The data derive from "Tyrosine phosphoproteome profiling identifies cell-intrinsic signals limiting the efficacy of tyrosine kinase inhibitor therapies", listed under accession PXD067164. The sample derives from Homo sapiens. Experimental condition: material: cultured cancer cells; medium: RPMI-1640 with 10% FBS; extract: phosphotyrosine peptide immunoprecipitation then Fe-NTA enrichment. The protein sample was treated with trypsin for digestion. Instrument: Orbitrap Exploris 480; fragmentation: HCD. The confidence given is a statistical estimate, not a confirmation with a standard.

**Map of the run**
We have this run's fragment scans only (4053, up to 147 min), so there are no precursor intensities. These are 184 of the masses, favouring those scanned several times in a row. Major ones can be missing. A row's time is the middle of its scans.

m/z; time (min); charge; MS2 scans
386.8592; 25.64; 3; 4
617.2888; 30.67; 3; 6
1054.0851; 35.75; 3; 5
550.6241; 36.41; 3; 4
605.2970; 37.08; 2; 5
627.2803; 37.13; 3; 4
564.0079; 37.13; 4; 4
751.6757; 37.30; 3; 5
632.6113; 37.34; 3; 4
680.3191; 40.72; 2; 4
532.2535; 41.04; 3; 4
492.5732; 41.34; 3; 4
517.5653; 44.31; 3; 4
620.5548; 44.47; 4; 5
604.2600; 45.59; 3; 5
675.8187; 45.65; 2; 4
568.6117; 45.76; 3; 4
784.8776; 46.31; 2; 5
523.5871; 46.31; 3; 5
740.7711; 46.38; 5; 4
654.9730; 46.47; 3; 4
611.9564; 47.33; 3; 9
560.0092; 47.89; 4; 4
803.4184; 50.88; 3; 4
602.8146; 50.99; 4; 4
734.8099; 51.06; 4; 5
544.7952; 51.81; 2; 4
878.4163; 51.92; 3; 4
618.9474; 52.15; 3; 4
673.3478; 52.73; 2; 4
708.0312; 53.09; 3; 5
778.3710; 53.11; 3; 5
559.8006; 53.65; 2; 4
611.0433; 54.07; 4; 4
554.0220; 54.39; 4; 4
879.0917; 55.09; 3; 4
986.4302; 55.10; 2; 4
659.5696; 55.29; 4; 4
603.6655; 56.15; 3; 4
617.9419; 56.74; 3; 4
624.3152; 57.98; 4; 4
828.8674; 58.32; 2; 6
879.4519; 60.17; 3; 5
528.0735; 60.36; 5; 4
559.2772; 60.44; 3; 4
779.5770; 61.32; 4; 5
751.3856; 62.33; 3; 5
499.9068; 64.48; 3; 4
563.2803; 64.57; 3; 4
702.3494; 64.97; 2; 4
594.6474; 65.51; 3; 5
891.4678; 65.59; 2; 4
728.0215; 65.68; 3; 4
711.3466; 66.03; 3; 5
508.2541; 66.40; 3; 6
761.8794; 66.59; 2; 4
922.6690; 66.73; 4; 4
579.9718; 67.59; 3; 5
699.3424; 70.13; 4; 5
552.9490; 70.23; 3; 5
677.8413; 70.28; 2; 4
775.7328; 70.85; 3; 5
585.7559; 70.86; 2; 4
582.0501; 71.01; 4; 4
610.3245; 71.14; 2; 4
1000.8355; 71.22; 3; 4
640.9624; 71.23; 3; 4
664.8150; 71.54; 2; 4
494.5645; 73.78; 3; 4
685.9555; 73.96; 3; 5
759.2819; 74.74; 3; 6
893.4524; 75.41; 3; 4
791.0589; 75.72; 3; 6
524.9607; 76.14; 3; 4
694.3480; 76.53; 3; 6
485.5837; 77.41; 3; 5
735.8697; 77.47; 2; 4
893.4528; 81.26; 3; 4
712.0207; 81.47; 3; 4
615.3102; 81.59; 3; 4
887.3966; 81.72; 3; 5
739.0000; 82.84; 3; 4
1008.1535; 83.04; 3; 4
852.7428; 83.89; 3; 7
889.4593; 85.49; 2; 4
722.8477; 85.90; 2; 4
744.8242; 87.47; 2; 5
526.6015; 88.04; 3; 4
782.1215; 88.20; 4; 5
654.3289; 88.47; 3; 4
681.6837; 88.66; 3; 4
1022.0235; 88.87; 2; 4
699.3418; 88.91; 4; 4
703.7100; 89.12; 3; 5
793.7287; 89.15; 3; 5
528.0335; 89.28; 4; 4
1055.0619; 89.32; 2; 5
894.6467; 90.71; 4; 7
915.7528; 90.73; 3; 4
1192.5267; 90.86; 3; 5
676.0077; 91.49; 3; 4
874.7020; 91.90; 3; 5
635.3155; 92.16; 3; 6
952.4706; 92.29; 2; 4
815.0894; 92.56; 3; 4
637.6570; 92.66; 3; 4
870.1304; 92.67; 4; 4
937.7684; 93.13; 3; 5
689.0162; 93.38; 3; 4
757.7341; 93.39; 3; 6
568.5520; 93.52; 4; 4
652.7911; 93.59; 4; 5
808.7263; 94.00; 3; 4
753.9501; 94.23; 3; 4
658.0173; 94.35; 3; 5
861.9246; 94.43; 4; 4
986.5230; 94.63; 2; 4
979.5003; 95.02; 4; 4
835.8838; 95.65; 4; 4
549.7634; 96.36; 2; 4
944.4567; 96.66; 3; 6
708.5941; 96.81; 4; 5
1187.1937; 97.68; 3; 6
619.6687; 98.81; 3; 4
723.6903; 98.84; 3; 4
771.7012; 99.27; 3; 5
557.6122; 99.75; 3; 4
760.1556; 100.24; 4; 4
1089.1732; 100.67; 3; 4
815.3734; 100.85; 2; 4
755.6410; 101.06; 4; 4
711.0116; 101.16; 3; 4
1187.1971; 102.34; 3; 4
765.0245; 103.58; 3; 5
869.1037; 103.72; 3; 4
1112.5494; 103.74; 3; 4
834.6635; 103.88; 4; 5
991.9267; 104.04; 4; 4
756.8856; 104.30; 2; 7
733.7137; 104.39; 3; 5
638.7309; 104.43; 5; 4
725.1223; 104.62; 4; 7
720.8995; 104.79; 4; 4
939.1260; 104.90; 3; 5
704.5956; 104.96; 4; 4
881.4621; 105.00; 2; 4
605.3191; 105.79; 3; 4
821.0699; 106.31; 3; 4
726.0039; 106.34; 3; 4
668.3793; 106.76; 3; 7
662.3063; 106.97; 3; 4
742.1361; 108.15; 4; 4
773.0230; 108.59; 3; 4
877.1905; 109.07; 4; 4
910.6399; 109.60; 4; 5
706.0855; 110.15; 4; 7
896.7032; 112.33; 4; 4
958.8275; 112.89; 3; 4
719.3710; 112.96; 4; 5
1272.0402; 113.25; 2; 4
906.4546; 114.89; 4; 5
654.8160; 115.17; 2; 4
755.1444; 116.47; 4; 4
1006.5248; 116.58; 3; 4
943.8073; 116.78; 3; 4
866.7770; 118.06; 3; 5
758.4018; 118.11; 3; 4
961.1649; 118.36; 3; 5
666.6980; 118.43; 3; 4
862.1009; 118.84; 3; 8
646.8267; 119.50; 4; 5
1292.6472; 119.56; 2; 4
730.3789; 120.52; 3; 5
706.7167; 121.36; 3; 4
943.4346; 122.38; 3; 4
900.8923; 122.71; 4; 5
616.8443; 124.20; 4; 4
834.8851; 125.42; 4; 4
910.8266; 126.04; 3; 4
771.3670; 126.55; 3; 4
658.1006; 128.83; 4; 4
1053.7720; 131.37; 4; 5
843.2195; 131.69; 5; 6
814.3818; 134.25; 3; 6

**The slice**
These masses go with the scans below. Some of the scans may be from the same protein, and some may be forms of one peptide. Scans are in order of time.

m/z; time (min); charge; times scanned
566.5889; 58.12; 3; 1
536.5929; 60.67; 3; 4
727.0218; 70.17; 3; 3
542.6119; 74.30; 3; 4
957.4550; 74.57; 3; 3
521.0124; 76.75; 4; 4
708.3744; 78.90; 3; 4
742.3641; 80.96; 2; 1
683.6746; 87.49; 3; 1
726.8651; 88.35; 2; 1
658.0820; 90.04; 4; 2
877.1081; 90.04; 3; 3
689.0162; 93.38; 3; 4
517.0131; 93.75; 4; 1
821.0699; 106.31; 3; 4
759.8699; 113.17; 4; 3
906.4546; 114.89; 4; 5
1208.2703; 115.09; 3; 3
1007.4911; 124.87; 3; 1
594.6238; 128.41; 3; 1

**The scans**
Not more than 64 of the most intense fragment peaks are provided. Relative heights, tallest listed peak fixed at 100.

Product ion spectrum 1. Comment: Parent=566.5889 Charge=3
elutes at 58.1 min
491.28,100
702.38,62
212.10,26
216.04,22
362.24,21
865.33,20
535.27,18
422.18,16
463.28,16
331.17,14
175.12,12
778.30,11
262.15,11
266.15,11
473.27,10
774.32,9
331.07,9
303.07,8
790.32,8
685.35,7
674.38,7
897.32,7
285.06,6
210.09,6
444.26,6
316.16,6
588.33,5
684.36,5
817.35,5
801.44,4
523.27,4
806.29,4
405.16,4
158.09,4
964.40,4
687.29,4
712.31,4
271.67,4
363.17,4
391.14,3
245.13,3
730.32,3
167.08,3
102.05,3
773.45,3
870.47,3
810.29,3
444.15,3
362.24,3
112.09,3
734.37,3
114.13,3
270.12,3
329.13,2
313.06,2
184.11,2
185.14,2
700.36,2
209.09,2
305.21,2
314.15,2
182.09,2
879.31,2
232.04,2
Putative peptide: (+42.01)-S(+79.97)AEEMVQIRLEDR, 0.60; alternatively none of these, 0.40
Explained peaks: 175.12: y1 | 897.32: b7 | 801.44: y6 | 158.09: y1-NH3 | 102.05: E immonium | 112.09: R-NH3 immonium | 700.36: y11-H2O^2 | 879.31: b7-H2O

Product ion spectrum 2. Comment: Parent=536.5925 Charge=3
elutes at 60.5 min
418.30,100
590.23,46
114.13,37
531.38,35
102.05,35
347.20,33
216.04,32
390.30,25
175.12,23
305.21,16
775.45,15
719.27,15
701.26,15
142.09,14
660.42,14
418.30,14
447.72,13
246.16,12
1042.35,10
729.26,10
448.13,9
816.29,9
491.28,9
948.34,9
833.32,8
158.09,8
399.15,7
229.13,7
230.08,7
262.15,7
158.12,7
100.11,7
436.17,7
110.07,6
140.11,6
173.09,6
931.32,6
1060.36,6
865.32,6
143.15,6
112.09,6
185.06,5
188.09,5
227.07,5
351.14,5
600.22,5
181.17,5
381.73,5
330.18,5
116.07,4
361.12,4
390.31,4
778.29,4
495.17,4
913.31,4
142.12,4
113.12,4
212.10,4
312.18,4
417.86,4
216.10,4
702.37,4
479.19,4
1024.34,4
Putative peptide: (+304.21)-LIEDNEY(+79.97)TAR, 0.99
Explained peaks: 418.30: b1 | 590.23: y4 | 531.38: b2 | 102.05: E immonium | 347.20: y3 | 216.04: Y(ph) immonium | 390.30: a1 | 175.12: y1 | 305.21: cleaved tag | 775.45: b4 | 719.27: y5 | 701.26: y5-H2O | 660.42: b3 | 246.16: y2 | 816.29: y6-NH3 | 948.34: y7 | 833.32: y6 | 158.09: y1-NH3 | 229.13: y2-NH3 | 230.08: DN internal | 173.09: TA internal | 931.32: y7-NH3 | 1060.36: y8-NH3 | 112.09: R-NH3 immonium | 351.14: y5-H2O^2 | 330.18: y3-NH3

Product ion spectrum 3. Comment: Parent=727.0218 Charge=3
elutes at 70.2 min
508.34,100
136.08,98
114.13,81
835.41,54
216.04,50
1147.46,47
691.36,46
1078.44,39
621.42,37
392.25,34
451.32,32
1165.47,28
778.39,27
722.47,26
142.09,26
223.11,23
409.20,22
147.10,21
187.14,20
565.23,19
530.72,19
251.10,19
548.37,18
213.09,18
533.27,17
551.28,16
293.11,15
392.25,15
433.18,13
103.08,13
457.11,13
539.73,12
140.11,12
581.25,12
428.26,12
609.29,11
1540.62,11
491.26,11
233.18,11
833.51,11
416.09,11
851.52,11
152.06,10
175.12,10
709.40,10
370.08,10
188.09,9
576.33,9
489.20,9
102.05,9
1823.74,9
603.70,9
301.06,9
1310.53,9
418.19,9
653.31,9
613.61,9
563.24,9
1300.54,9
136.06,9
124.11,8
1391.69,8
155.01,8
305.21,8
Putative peptide: (+304.21)-SPSDSGY(+79.97)SYETIGK(+304.21), 0.99
Explained peaks: 508.34: y2 | 136.08: Y immonium | 835.41: b6 | 216.04: Y(ph) immonium | 1147.46: b8-H2O | 691.36: b4 | 1078.44: b7 | 621.42: y3 | 392.25: b1 | 451.32: y1 | 1165.47: b8 | 778.39: b5 | 722.47: y4 | 223.11: SY-CO internal | 251.10: SY internal | 293.11: YE internal | 1540.62: b11-H2O | 833.51: y5-H2O | 851.52: y5 | 576.33: b3 | 102.05: E immonium | 301.06: GY(+79.97) internal | 1310.53: b9-H2O | 305.21: cleaved tag

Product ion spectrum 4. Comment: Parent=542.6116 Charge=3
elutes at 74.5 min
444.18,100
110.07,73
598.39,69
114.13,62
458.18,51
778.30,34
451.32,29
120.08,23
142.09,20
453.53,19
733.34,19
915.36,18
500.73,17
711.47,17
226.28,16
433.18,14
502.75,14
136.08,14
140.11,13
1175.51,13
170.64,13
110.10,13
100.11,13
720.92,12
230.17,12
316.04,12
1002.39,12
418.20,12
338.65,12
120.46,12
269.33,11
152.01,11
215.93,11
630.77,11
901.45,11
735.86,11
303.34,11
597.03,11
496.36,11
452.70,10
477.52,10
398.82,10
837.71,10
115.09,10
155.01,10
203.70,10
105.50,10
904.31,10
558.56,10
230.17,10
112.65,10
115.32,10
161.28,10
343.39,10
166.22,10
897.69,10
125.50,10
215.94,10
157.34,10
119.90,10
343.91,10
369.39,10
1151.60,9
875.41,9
Putative peptide: (+304.21)-DY(+79.97)DHLFK(+304.21), 0.95
Explained peaks: 110.07: H immonium | 598.39: y2 | 458.18: b4^2 | 778.30: b3 | 451.32: y1 | 120.08: F immonium | 915.36: b4 | 711.47: y3 | 136.08: Y immonium | 1175.51: b6

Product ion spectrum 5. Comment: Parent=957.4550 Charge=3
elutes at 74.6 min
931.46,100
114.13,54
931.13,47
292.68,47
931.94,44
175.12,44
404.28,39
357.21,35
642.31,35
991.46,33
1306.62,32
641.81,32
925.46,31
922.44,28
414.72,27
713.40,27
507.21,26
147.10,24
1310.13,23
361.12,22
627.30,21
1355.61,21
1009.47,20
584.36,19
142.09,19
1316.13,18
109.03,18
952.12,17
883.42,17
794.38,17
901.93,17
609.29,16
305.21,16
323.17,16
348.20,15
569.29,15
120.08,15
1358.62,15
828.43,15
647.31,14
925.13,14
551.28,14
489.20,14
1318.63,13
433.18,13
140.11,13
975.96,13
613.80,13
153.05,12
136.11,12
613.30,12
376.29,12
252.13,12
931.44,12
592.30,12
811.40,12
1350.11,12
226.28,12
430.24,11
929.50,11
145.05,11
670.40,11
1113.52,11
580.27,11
Putative peptide: (+304.21)-VY(+79.97)FQSPPGAAGEGPGGADDEGPVRR, 0.90
Explained peaks: 292.68: y5^2 | 175.12: y1 | 404.28: b1 | 357.21: y6^2 | 642.31: y13^2 isotope | 991.46: b5-H2O | 641.81: y13^2 | 922.44: b4 | 414.72: y7^2 | 713.40: y6 | 1009.47: b5 | 584.36: y5 | 794.38: b3 | 305.21: cleaved tag | 323.17: PPGA internal | 348.20: y6-H2O^2 | 120.08: F immonium | 828.43: y7 | 647.31: b2 | 613.80: y12^2 isotope | 613.30: y12^2 | 376.29: a1 | 252.13: PPG internal | 931.44: y20^2 | 811.40: y7-NH3

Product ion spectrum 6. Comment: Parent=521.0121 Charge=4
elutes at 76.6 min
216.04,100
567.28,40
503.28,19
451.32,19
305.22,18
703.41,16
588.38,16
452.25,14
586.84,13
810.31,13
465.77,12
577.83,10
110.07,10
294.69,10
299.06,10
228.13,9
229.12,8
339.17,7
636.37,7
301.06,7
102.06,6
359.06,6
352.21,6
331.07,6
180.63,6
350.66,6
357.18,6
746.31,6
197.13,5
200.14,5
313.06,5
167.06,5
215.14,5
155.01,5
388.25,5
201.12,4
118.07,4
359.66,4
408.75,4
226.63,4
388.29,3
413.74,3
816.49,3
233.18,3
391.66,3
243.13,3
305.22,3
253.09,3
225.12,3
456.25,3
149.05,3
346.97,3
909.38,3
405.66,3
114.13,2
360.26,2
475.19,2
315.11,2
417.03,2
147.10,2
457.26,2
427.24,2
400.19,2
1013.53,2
Putative peptide: (+304.21)-M(+15.99)DY(+79.97)VEINIDHK(+304.21), 0.99
Explained peaks: 216.04: Y(ph) immonium | 567.28: b2 | 503.28: b2-CH4SO | 451.32: y1 | 305.22: cleaved tag | 703.41: y3 | 588.38: y2 | 452.25: b1 | 586.84: y7^2 | 810.31: b3 | 465.77: y5^2 | 577.83: y7-H2O^2 | 110.07: H immonium | 294.69: y2^2 | 339.17: EIN-H2O internal | 636.37: y8^2 | 102.06: E immonium | 352.21: y3^2 | 357.18: EIN internal | 746.31: b3-CH4SO | 408.75: y4^2 | 816.49: y4 | 456.25: VEIN internal | 909.38: b4 | 457.26: y5-NH3^2

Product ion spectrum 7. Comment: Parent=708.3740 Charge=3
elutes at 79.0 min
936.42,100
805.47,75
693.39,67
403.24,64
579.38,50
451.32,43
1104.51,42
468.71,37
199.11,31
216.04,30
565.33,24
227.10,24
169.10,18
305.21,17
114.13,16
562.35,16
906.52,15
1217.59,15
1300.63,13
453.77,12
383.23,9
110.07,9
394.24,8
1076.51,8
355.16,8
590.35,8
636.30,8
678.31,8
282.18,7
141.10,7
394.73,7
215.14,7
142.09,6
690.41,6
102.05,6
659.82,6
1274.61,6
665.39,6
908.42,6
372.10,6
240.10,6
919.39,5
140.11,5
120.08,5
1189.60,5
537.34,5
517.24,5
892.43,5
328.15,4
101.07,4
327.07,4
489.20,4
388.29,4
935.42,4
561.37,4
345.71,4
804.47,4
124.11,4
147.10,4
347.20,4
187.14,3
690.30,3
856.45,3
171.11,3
Putative peptide: (+304.21)-PYQY(+79.97)PALTPEQK(+304.21), 0.99
Explained peaks: 936.42: b4 | 805.47: y4 | 693.39: b3 | 403.24: y4^2 | 579.38: y2 | 451.32: y1 | 1104.51: b6 | 199.11: TP internal | 216.04: Y(ph) immonium | 565.33: b2 | 227.10: PE internal | 169.10: PA internal | 305.21: cleaved tag | 562.35: y2-NH3 | 906.52: y5 | 1217.59: b7 | 1300.63: b8-H2O | 453.77: y5^2 | 383.23: PALT internal | 394.24: y4-H2O^2 | 1076.51: a6 | 355.16: PEQ internal | 282.18: PAL internal | 141.10: PA-CO internal | 394.73: y4-NH3^2 | 215.14: LT internal | 690.41: y3-H2O | 102.05: E immonium | 665.39: a3 | 908.42: a4 | 372.10: QY(+79.97) internal | 919.39: b4-NH3 | 1189.60: a7 | 537.34: a2 | 328.15: TPE internal | 101.07: Q immonium | 561.37: y2-H2O | 345.71: y3-H2O^2 | 187.14: LT-CO internal | 171.11: TP-CO internal

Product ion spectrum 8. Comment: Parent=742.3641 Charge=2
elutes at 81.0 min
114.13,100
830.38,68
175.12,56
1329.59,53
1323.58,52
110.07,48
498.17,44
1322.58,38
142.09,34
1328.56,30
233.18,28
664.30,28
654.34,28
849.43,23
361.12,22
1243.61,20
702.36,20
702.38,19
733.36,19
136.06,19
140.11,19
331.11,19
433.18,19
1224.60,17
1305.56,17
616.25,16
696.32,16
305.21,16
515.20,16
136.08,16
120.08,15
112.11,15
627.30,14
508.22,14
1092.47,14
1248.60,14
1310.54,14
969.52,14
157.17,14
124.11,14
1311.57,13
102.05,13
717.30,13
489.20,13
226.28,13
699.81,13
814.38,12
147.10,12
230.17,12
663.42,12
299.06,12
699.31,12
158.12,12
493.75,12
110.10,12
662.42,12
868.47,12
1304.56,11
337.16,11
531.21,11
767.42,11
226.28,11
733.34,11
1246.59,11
Putative peptide: (+304.21)-SFDLTTPY(+79.97)R, 0.99
Explained peaks: 830.38: y6 | 175.12: y1 | 498.17: y3-NH3 | 654.34: b3 | 733.36: prec-H2O^2 | 616.25: y4 | 305.21: cleaved tag | 515.20: y3 | 136.08: Y immonium | 120.08: F immonium | 1092.47: y8 | 969.52: b6 | 717.30: y5 | 868.47: b5 | 767.42: b4

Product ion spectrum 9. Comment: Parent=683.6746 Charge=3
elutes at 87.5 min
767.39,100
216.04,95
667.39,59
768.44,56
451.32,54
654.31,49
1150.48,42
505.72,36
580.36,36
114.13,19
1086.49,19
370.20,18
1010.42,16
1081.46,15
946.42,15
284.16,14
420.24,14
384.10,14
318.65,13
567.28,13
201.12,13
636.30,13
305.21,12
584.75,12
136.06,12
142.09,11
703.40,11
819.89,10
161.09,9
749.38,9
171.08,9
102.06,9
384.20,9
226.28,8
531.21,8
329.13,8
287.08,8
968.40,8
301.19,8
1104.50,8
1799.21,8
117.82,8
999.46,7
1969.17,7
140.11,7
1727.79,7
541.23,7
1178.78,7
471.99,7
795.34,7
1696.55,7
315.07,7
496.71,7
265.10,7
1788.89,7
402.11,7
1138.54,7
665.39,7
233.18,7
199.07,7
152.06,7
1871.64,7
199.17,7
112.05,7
Putative peptide: (+304.21)-DM(+15.99)SLY(+79.97)ASLTSEK(+304.21), 0.99
Explained peaks: 767.39: b4 | 216.04: Y(ph) immonium | 667.39: y3 | 768.44: y4 | 451.32: y1 | 654.31: b3 | 1150.48: b7-H2O | 580.36: y2 | 1010.42: b5 | 1081.46: b6 | 946.42: b5-CH4SO | 420.24: b1 | 384.10: Y(+79.97)AS-H2O internal | 567.28: b2 | 201.12: SL internal | 636.30: b3-H2O | 305.21: cleaved tag | 703.40: b4-CH4SO | 749.38: b4-H2O | 102.06: E immonium | 287.08: Y(+79.97)A-CO internal | 1104.50: b7-CH4SO | 315.07: Y(+79.97)A internal | 402.11: Y(+79.97)AS internal

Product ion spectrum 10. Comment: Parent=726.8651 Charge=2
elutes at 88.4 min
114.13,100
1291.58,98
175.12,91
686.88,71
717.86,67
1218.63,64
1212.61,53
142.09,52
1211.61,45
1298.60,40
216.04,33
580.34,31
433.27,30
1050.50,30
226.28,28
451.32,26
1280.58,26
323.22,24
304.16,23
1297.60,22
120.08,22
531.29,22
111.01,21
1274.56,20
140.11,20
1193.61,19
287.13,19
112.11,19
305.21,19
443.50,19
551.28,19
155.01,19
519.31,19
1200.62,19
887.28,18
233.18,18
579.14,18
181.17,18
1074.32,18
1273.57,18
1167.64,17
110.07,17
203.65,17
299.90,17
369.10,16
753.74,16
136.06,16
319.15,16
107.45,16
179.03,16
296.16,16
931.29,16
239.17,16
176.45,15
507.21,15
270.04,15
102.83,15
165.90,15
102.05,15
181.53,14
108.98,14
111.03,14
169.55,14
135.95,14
Putative peptide: (+304.21)-QFY(+79.97)INVER, 0.99
Explained peaks: 175.12: y1 | 717.86: prec-H2O^2 | 216.04: Y(ph) immonium | 580.34: b2 | 433.27: b1 | 1050.50: b5 | 304.16: y2 | 120.08: F immonium | 287.13: y2-NH3 | 305.21: cleaved tag | 102.05: E immonium

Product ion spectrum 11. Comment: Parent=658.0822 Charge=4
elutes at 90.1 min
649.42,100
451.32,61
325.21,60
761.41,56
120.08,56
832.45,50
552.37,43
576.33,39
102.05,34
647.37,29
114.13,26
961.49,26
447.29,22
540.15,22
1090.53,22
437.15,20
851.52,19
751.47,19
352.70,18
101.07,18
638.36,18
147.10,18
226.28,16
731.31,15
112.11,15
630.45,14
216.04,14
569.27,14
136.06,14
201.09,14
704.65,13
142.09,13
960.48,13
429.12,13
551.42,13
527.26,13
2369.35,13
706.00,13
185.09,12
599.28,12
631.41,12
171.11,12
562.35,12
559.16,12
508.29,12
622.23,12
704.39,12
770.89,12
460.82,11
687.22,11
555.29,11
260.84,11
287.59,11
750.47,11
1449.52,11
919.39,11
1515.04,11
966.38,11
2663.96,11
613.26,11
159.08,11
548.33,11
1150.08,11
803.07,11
Putative peptide: (+304.21)-AAEAGGAEEQY(+79.97)GFLTTPTK(+304.21), 0.99
Explained peaks: 649.42: y3 | 451.32: y1 | 325.21: y3^2 | 761.41: b6 | 120.08: F immonium | 832.45: b7 | 552.37: y2 | 576.33: b3 | 102.05: E immonium | 647.37: b4 | 961.49: b8 | 447.29: b2 | 1090.53: b9 | 851.52: y5 | 101.07: Q immonium | 216.04: Y(ph) immonium | 201.09: AE internal | 429.12: QY(+79.97)G internal | 631.41: y3-H2O | 704.39: b5 | 750.47: y4 | 548.33: a3

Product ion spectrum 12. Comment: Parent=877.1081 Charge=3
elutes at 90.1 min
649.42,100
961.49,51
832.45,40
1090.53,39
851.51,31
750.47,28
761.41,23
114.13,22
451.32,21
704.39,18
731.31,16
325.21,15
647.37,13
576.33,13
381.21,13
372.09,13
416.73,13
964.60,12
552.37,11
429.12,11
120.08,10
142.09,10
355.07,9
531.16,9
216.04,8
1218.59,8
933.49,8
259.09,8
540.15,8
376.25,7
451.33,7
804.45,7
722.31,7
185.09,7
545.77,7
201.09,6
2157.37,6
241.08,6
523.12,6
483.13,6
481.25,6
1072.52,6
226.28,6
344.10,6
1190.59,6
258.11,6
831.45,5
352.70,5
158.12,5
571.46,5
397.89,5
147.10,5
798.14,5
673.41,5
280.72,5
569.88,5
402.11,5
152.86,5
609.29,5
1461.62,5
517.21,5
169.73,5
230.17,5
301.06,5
The same neutral mass as scan 11, at another charge and at about the same time. The peaks in common include scan 11's b8, b9, y1, y2, y3, y3^2, y4 and y5.
Putative peptide: (+304.21)-AAEAGGAEEQY(+79.97)GFLTTPTK(+304.21), 0.99
Explained peaks: 649.42: y3 | 961.49: b8 | 832.45: b7 | 1090.53: b9 | 851.51: y5 | 750.47: y4 | 761.41: b6 | 451.32: y1 | 704.39: b5 | 325.21: y3^2 | 647.37: b4 | 576.33: b3 | 372.09: QY(+79.97) internal | 964.60: y6 | 552.37: y2 | 429.12: QY(+79.97)G internal | 120.08: F immonium | 216.04: Y(ph) immonium | 1218.59: b10 | 933.49: a8 | 259.09: EE internal | 376.25: b1 | 804.45: a7 | 201.09: AE internal | 241.08: EE-H2O internal | 1072.52: b9-H2O | 344.10: QY(+79.97)-CO internal | 1190.59: a10 | 258.11: EQ internal | 1461.62: b11 | 301.06: Y(+79.97)G internal

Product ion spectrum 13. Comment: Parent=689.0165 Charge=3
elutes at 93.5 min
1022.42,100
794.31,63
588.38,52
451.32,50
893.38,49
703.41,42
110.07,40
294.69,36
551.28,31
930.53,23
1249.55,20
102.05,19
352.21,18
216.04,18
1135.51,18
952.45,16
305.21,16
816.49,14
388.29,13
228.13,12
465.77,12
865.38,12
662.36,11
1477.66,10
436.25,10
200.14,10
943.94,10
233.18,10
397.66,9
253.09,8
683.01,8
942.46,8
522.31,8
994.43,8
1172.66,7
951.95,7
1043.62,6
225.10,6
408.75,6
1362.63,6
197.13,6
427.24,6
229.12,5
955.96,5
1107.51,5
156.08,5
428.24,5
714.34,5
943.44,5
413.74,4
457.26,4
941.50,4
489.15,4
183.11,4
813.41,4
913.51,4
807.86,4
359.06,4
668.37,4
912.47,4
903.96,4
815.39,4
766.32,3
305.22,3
Relative to scan 6, this peptide measures about 15.99 Da lighter. The peaks in common include that scan's y1, y2, y2^2, y3, y3^2, y4, y4^2 and y5^2. Moved by the same mass: scan 6's b1 to 436.25, b2 to 551.28, b3 to 794.31, b4 to 893.38.
Putative peptide: (+304.21)-MDY(+79.97)VEINIDHK(+304.21), 0.99
Explained peaks: 1022.42: b5 | 794.31: b3 | 588.38: y2 | 451.32: y1 | 893.38: b4 | 703.41: y3 | 110.07: H immonium | 294.69: y2^2 | 551.28: b2 | 930.53: y5 | 1249.55: b7 | 102.05: E immonium | 352.21: y3^2 | 216.04: Y(ph) immonium | 1135.51: b6 | 305.21: cleaved tag | 816.49: y4 | 228.13: IN internal | 465.77: y5^2 | 865.38: a4 | 1477.66: b9 | 436.25: b1 | 200.14: IN-CO internal | 253.09: DH internal | 683.01: prec-H2O^3 | 522.31: y6^2 | 994.43: a5 | 1172.66: y7 | 1043.62: y6 | 225.10: DH-CO internal | 408.75: y4^2 | 1362.63: b8 | 229.12: VE internal | 1107.51: a6 | 457.26: y5-NH3^2 | 913.51: y5-NH3 | 807.86: b10^2 | 359.06: DY(+79.97) internal | 815.39: y10^2 | 766.32: a3

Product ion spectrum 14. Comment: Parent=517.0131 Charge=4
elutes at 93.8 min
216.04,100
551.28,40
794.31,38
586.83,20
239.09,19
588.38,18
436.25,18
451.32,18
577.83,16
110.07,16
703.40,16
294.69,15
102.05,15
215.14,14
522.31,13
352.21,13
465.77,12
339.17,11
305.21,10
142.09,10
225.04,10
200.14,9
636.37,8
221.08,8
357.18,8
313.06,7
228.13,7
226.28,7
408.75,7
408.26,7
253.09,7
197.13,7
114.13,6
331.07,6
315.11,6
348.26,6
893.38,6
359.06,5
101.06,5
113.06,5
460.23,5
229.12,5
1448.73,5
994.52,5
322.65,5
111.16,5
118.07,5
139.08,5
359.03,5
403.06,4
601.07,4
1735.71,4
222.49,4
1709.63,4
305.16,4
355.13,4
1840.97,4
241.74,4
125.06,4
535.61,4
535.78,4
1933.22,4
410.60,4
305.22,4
The same neutral mass as scan 13, at another charge and at about the same time. Recurring here: scan 13's y1, y2, y2^2, y3, y3^2, y4^2, y5^2 and y6^2.
Putative peptide: (+304.21)-MDY(+79.97)VEINIDHK(+304.21), 0.99
Explained peaks: 216.04: Y(ph) immonium | 551.28: b2 | 794.31: b3 | 586.83: y7^2 | 588.38: y2 | 436.25: b1 | 451.32: y1 | 577.83: y7-H2O^2 | 110.07: H immonium | 703.40: y3 | 294.69: y2^2 | 102.05: E immonium | 522.31: y6^2 | 352.21: y3^2 | 465.77: y5^2 | 339.17: EIN-H2O internal | 305.21: cleaved tag | 200.14: IN-CO internal | 636.37: y8^2 | 357.18: EIN internal | 228.13: IN internal | 408.75: y4^2 | 408.26: a1 | 253.09: DH internal | 331.07: DY(+79.97)-CO internal | 893.38: b4 | 359.06: DY(+79.97) internal | 229.12: VE internal

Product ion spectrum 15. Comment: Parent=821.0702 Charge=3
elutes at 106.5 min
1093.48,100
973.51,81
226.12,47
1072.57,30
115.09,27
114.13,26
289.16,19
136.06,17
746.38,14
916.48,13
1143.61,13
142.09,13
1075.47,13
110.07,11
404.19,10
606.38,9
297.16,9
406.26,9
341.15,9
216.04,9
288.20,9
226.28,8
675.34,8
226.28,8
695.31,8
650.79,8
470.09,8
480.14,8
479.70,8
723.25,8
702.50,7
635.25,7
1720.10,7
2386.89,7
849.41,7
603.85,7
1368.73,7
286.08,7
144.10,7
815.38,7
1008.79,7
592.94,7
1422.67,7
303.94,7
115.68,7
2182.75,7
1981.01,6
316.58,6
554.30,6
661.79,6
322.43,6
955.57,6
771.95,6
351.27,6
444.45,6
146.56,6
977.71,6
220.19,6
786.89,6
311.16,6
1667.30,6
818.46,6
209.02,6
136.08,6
Putative peptide: (+304.21)-TVTY(+79.97)EDPQAVGGLASALDNR, 0.99
Explained peaks: 1093.48: b6 | 973.51: y10 | 226.12: PQ internal | 1072.57: y11 | 289.16: y2 | 746.38: y7 | 916.48: y9 | 1143.61: y12 | 1075.47: b6-H2O | 404.19: y3 | 606.38: b3 | 297.16: PQA internal | 406.26: b1 | 341.15: DPQ internal | 216.04: Y(ph) immonium | 675.34: y6 | 849.41: b4 | 1368.73: y14 | 815.38: prec-NH3^3 | 136.08: Y immonium

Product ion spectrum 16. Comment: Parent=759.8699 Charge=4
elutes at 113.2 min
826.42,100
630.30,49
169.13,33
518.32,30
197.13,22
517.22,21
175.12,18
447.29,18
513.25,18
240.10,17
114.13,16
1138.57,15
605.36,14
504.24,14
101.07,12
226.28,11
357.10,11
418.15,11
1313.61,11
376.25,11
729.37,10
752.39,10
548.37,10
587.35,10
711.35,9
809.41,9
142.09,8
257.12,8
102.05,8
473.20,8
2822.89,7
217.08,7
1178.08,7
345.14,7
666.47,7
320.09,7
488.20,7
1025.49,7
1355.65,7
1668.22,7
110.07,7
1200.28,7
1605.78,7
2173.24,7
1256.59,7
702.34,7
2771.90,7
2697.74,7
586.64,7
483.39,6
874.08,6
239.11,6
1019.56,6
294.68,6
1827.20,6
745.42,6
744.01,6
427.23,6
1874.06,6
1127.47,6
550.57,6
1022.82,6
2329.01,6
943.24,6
Putative peptide: (+304.21)-AAASM(+15.99)GDTLSEQQLGDSDIPVIVY(+79.97)R, 0.99
Explained peaks: 826.42: y6 | 630.30: y4 | 169.13: PV-CO internal | 518.32: b3 | 197.13: PV internal | 517.22: y3 | 175.12: y1 | 447.29: b2 | 1138.57: b9 | 605.36: b4 | 101.07: Q immonium | 418.15: y2 | 1313.61: y11 | 376.25: b1 | 729.37: y5 | 752.39: b5 | 587.35: b4-H2O | 809.41: b6 | 257.12: QQ internal | 102.05: E immonium | 473.20: SEQQ internal | 217.08: DT internal | 345.14: SEQ internal | 320.09: M(+15.99)GD internal | 1025.49: b8 | 1256.59: y10 | 745.42: b6-CH4SO | 427.23: QQLG internal

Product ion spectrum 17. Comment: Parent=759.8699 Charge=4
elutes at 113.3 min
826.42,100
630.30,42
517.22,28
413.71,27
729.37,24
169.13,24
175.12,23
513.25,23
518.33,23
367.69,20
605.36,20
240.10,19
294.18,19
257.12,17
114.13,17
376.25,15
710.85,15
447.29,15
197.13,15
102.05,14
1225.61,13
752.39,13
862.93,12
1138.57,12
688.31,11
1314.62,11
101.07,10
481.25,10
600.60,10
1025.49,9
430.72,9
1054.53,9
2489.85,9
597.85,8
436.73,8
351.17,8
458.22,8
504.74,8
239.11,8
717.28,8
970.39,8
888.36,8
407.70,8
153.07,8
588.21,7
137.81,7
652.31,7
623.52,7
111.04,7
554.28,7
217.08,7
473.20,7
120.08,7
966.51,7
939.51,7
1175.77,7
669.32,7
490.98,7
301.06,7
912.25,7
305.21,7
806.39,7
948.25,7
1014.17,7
The same precursor as scan 16 and at about the same time. Shared peaks include that scan's b5, b8, b9, y1, y3, y4, y5 and y6.
Putative peptide: (+304.21)-AAASM(+15.99)GDTLSEQQLGDSDIPVIVY(+79.97)R, 0.99
Explained peaks: 826.42: y6 | 630.30: y4 | 517.22: y3 | 413.71: y6^2 | 729.37: y5 | 169.13: PV-CO internal | 175.12: y1 | 518.33: b3 | 605.36: b4 | 257.12: QQ internal | 376.25: b1 | 447.29: b2 | 197.13: PV internal | 102.05: E immonium | 1225.61: b10 | 752.39: b5 | 1138.57: b9 | 101.07: Q immonium | 1025.49: b8 | 1054.53: y8 | 458.22: LSEQ internal | 652.31: PVIVY(+79.97) internal | 217.08: DT internal | 473.20: SEQQ internal | 939.51: y7 | 305.21: cleaved tag

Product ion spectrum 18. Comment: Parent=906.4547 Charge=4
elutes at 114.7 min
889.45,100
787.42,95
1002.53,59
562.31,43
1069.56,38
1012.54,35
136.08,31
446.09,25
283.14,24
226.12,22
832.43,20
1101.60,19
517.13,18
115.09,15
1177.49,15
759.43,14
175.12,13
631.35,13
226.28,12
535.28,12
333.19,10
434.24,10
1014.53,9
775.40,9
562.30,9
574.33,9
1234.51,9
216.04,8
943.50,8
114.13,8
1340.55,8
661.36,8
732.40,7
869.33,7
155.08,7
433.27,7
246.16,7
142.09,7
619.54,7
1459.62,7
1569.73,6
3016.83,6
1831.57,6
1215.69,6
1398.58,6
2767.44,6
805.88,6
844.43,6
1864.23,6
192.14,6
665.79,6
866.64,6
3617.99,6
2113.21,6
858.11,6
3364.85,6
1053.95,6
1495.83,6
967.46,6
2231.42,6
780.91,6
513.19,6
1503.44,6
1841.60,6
Putative peptide: (+304.21)-QEPQPQGPPPAAGAVASYDY(+79.97)LVIGGGSGGLASAR, 0.45; alternatively (+304.21)-QEPQPQGPPPAAGAVASY(+79.97)DYLVIGGGSGGLASAR, 0.40
Too few site-determining ions to place the modification firmly.
Explained peaks (first sequence): 889.45: y11 | 787.42: b4 | 1002.53: y12 | 562.31: b2 | 1069.56: b7 | 1012.54: b6 | 136.08: Y immonium | 283.14: PQG internal | 226.12: PQ internal | 832.43: y10 | 1101.60: y13 | 759.43: a4 | 175.12: y1 | 631.35: y7 | 333.19: y3 | 434.24: PPPAA internal | 775.40: y9 | 574.33: y6 | 216.04: Y(ph) immonium | 155.08: GP internal | 433.27: b1 | 246.16: y2

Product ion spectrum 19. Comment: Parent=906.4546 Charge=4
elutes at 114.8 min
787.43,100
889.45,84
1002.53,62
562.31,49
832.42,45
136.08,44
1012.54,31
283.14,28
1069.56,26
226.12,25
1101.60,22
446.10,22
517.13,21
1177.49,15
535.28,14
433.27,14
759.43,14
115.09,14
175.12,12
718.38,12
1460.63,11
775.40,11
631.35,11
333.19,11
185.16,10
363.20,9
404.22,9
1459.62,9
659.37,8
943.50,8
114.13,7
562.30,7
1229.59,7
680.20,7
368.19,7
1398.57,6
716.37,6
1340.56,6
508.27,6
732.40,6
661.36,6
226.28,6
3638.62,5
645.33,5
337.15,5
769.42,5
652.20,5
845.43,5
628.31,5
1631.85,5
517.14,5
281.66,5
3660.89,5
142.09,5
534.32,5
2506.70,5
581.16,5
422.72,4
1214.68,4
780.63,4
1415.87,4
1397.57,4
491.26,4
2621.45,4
Putative peptide: (+304.21)-QEPQPQGPPPAAGAVASY(+79.97)DYLVIGGGSGGLASAR, 0.50; alternatively (+304.21)-QEPQPQGPPPAAGAVASYDY(+79.97)LVIGGGSGGLASAR, 0.40
Too few site-determining ions to place the modification firmly.
Explained peaks (first sequence): 787.43: b4 | 889.45: y11 | 1002.53: y12 | 562.31: b2 | 832.42: y10 | 136.08: Y immonium | 1012.54: b6 | 283.14: PQG internal | 1069.56: b7 | 226.12: PQ internal | 1101.60: y13 | 446.10: SY(+79.97)D internal | 517.13: ASY(+79.97)D internal | 433.27: b1 | 759.43: a4 | 175.12: y1 | 718.38: y8 | 775.40: y9 | 631.35: y7 | 333.19: y3 | 363.20: PPPA internal | 404.22: y4 | 659.37: b3 | 368.19: PAAGA internal | 769.42: b4-H2O | 534.32: a2 | 1214.68: y14 | 491.26: PPPAAG internal

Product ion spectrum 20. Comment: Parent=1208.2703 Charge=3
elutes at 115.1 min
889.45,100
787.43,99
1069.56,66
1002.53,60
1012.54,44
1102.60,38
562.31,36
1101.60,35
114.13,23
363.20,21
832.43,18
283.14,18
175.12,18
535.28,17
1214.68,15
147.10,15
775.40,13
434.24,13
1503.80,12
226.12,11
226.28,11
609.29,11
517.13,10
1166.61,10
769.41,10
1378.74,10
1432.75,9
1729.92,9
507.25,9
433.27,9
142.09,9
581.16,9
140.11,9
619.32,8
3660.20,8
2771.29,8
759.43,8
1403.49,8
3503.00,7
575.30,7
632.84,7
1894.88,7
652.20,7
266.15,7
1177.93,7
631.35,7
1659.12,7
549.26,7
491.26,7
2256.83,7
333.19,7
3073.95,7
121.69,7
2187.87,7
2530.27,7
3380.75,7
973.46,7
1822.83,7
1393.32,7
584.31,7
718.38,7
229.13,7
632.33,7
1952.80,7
Putative peptide: (+304.21)-QEPQPQGPPPAAGAVASY(+79.97)DYLVIGGGSGGLASAR, 0.50; alternatively (+304.21)-QEPQPQGPPPAAGAVASYDY(+79.97)LVIGGGSGGLASAR, 0.45
Too few site-determining ions to place the modification firmly.
Explained peaks (first sequence): 889.45: y11 | 787.43: b4 | 1069.56: b7 | 1002.53: y12 | 1012.54: b6 | 1102.60: y13 isotope | 562.31: b2 | 1101.60: y13 | 363.20: PPPA internal | 832.43: y10 | 283.14: PQG internal | 175.12: y1 | 1214.68: y14 | 775.40: y9 | 434.24: PPPAA internal | 226.12: PQ internal | 517.13: ASY(+79.97)D internal | 1166.61: b8 | 769.41: b4-H2O | 1729.92: b15 | 433.27: b1 | 759.43: a4 | 266.15: PPA internal | 631.35: y7 | 491.26: PPPAAG internal | 333.19: y3 | 1822.83: y18 | 718.38: y8 | 229.13: y2-NH3

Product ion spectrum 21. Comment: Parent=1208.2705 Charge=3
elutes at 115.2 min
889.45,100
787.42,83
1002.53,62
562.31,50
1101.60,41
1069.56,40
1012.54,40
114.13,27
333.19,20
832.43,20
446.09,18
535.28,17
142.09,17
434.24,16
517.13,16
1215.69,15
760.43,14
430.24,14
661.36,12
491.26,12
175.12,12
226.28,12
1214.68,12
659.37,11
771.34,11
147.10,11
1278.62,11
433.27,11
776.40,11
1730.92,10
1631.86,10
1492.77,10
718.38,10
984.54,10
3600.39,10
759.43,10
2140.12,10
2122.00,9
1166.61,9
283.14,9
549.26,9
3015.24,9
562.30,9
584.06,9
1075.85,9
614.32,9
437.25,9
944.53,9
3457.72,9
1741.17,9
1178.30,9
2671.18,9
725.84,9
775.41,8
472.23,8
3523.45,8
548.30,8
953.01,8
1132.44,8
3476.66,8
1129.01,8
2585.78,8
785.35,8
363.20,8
Putative peptide: (+304.21)-QEPQPQGPPPAAGAVASY(+79.97)DYLVIGGGSGGLASAR, 0.85; alternatively (+304.21)-QEPQPQGPPPAAGAVAS(+79.97)YDYLVIGGGSGGLASAR, 0.10
Too few site-determining ions to place the modification firmly.
Explained peaks (first sequence): 889.45: y11 | 787.42: b4 | 1002.53: y12 | 562.31: b2 | 1101.60: y13 | 1069.56: b7 | 1012.54: b6 | 333.19: y3 | 832.43: y10 | 446.09: SY(+79.97)D internal | 434.24: PPPAA internal | 517.13: ASY(+79.97)D internal | 1215.69: y14 isotope | 491.26: PPPAAG internal | 175.12: y1 | 1214.68: y14 | 659.37: b3 | 433.27: b1 | 1492.77: y16 | 718.38: y8 | 984.54: a6 | 759.43: a4 | 1166.61: b8 | 283.14: PQG internal | 614.32: y7-NH3 | 775.41: y9 | 363.20: PPPA internal

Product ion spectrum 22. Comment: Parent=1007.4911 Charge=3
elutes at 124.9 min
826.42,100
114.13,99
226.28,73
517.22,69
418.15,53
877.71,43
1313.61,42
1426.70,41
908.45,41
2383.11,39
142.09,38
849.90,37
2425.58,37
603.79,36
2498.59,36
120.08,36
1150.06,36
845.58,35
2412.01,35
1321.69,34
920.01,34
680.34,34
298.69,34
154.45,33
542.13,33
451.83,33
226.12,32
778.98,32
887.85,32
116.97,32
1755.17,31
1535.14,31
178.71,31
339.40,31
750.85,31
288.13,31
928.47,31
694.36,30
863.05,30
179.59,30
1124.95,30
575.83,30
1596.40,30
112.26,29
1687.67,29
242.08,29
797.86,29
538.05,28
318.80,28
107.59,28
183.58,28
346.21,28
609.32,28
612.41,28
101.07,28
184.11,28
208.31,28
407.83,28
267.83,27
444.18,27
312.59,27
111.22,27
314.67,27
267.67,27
Relative to scan 16, this peptide measures about 16.00 Da lighter. The peaks in common include that scan's y2, y3, y6 and y11.
Putative peptide: (+304.21)-AAASMGDTLSEQQLGDSDIPVIVY(+79.97)R, 0.90
Explained peaks: 826.42: y6 | 517.22: y3 | 418.15: y2 | 1313.61: y11 | 1426.70: y12 | 908.45: b7 | 101.07: Q immonium

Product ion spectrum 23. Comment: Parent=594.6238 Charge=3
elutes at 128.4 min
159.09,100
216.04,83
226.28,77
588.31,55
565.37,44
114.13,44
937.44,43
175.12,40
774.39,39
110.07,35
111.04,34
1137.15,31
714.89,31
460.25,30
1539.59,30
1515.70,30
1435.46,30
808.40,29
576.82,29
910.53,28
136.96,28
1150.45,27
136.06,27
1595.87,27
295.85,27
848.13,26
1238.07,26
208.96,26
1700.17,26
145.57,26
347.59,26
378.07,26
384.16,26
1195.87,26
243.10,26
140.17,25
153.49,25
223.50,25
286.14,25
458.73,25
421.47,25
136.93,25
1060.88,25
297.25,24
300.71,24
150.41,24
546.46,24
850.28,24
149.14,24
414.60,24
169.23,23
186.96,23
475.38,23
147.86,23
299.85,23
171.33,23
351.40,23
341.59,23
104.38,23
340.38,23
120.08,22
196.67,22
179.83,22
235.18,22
Putative peptide: (+304.21)-FIY(+79.97)EAWQGVER, 0.99
Explained peaks: 159.09: W immonium | 216.04: Y(ph) immonium | 588.31: y5 | 565.37: b2 | 937.44: b4 | 175.12: y1 | 774.39: y6 | 460.25: y4 | 808.40: b3 | 286.14: GVE internal | 120.08: F immonium

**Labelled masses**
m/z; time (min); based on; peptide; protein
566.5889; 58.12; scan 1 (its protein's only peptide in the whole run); (+42.01)-S(+79.97)AEEMVQIRLEDR (uncertain); KLHL42, if the peptide is right (rests on one peptide)
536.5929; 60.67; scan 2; (+304.21)-LIEDNEY(+79.97)TAR; YES1 (or a close relative)
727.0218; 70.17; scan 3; (+304.21)-SPSDSGY(+79.97)SYETIGK(+304.21); MAP1B
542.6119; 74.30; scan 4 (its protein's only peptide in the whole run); (+304.21)-DY(+79.97)DHLFK(+304.21); RAB35 (rests on one peptide)
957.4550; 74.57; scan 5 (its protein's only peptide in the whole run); (+304.21)-VY(+79.97)FQSPPGAAGEGPGGADDEGPVRR; PPP1R14B (rests on one peptide)
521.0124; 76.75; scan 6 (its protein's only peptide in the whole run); (+304.21)-M(+15.99)DY(+79.97)VEINIDHK(+304.21); HDLBP (rests on one peptide)
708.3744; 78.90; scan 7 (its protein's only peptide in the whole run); (+304.21)-PYQY(+79.97)PALTPEQK(+304.21); ALDOA (rests on one peptide)
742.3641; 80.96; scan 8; (+304.21)-SFDLTTPY(+79.97)R; ARAP1
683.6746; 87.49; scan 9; (+304.21)-DM(+15.99)SLY(+79.97)ASLTSEK(+304.21); MAP1B
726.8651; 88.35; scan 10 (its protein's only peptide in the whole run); (+304.21)-QFY(+79.97)INVER; EIF4A1 (or a close relative) (rests on one peptide)
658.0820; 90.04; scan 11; (+304.21)-AAEAGGAEEQY(+79.97)GFLTTPTK(+304.21); MAP1B
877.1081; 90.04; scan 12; (+304.21)-AAEAGGAEEQY(+79.97)GFLTTPTK(+304.21); MAP1B
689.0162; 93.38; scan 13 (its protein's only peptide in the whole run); (+304.21)-MDY(+79.97)VEINIDHK(+304.21); HDLBP (rests on one peptide)
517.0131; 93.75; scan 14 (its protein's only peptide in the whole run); (+304.21)-MDY(+79.97)VEINIDHK(+304.21); HDLBP (rests on one peptide)
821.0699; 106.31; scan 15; (+304.21)-TVTY(+79.97)EDPQAVGGLASALDNR; TOM1L2
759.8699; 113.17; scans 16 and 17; (+304.21)-AAASM(+15.99)GDTLSEQQLGDSDIPVIVY(+79.97)R; ARAP1
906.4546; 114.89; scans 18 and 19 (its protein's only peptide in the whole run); (+304.21)-QEPQPQGPPPAAGAVASY(+79.97)DYLVIGGGSGGLASAR (site uncertain); GSR (rests on one peptide)
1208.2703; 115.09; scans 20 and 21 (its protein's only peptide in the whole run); (+304.21)-QEPQPQGPPPAAGAVASY(+79.97)DYLVIGGGSGGLASAR (site uncertain); GSR (rests on one peptide)
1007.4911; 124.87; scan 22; (+304.21)-AAASMGDTLSEQQLGDSDIPVIVY(+79.97)R; ARAP1
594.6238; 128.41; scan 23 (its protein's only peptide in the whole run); (+304.21)-FIY(+79.97)EAWQGVER; MCRIP1 (rests on one peptide)

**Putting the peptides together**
- Scans 3, 9, 11 and 12: 3 peptides of Microtubule-associated protein 1B (MAP1B, P46821). These scans cover residues 1052-1070, 1758-1769 and 1915-1928 of its 2468 residues.
- Scans 8, 16, 17 and 22: 2 peptides of Arf-GAP with Rho-GAP domain, ANK repeat and PH domain-containing protein 1 (ARAP1, Q96P48). These scans cover residues 497-505 and 952-976 of its 1450 residues.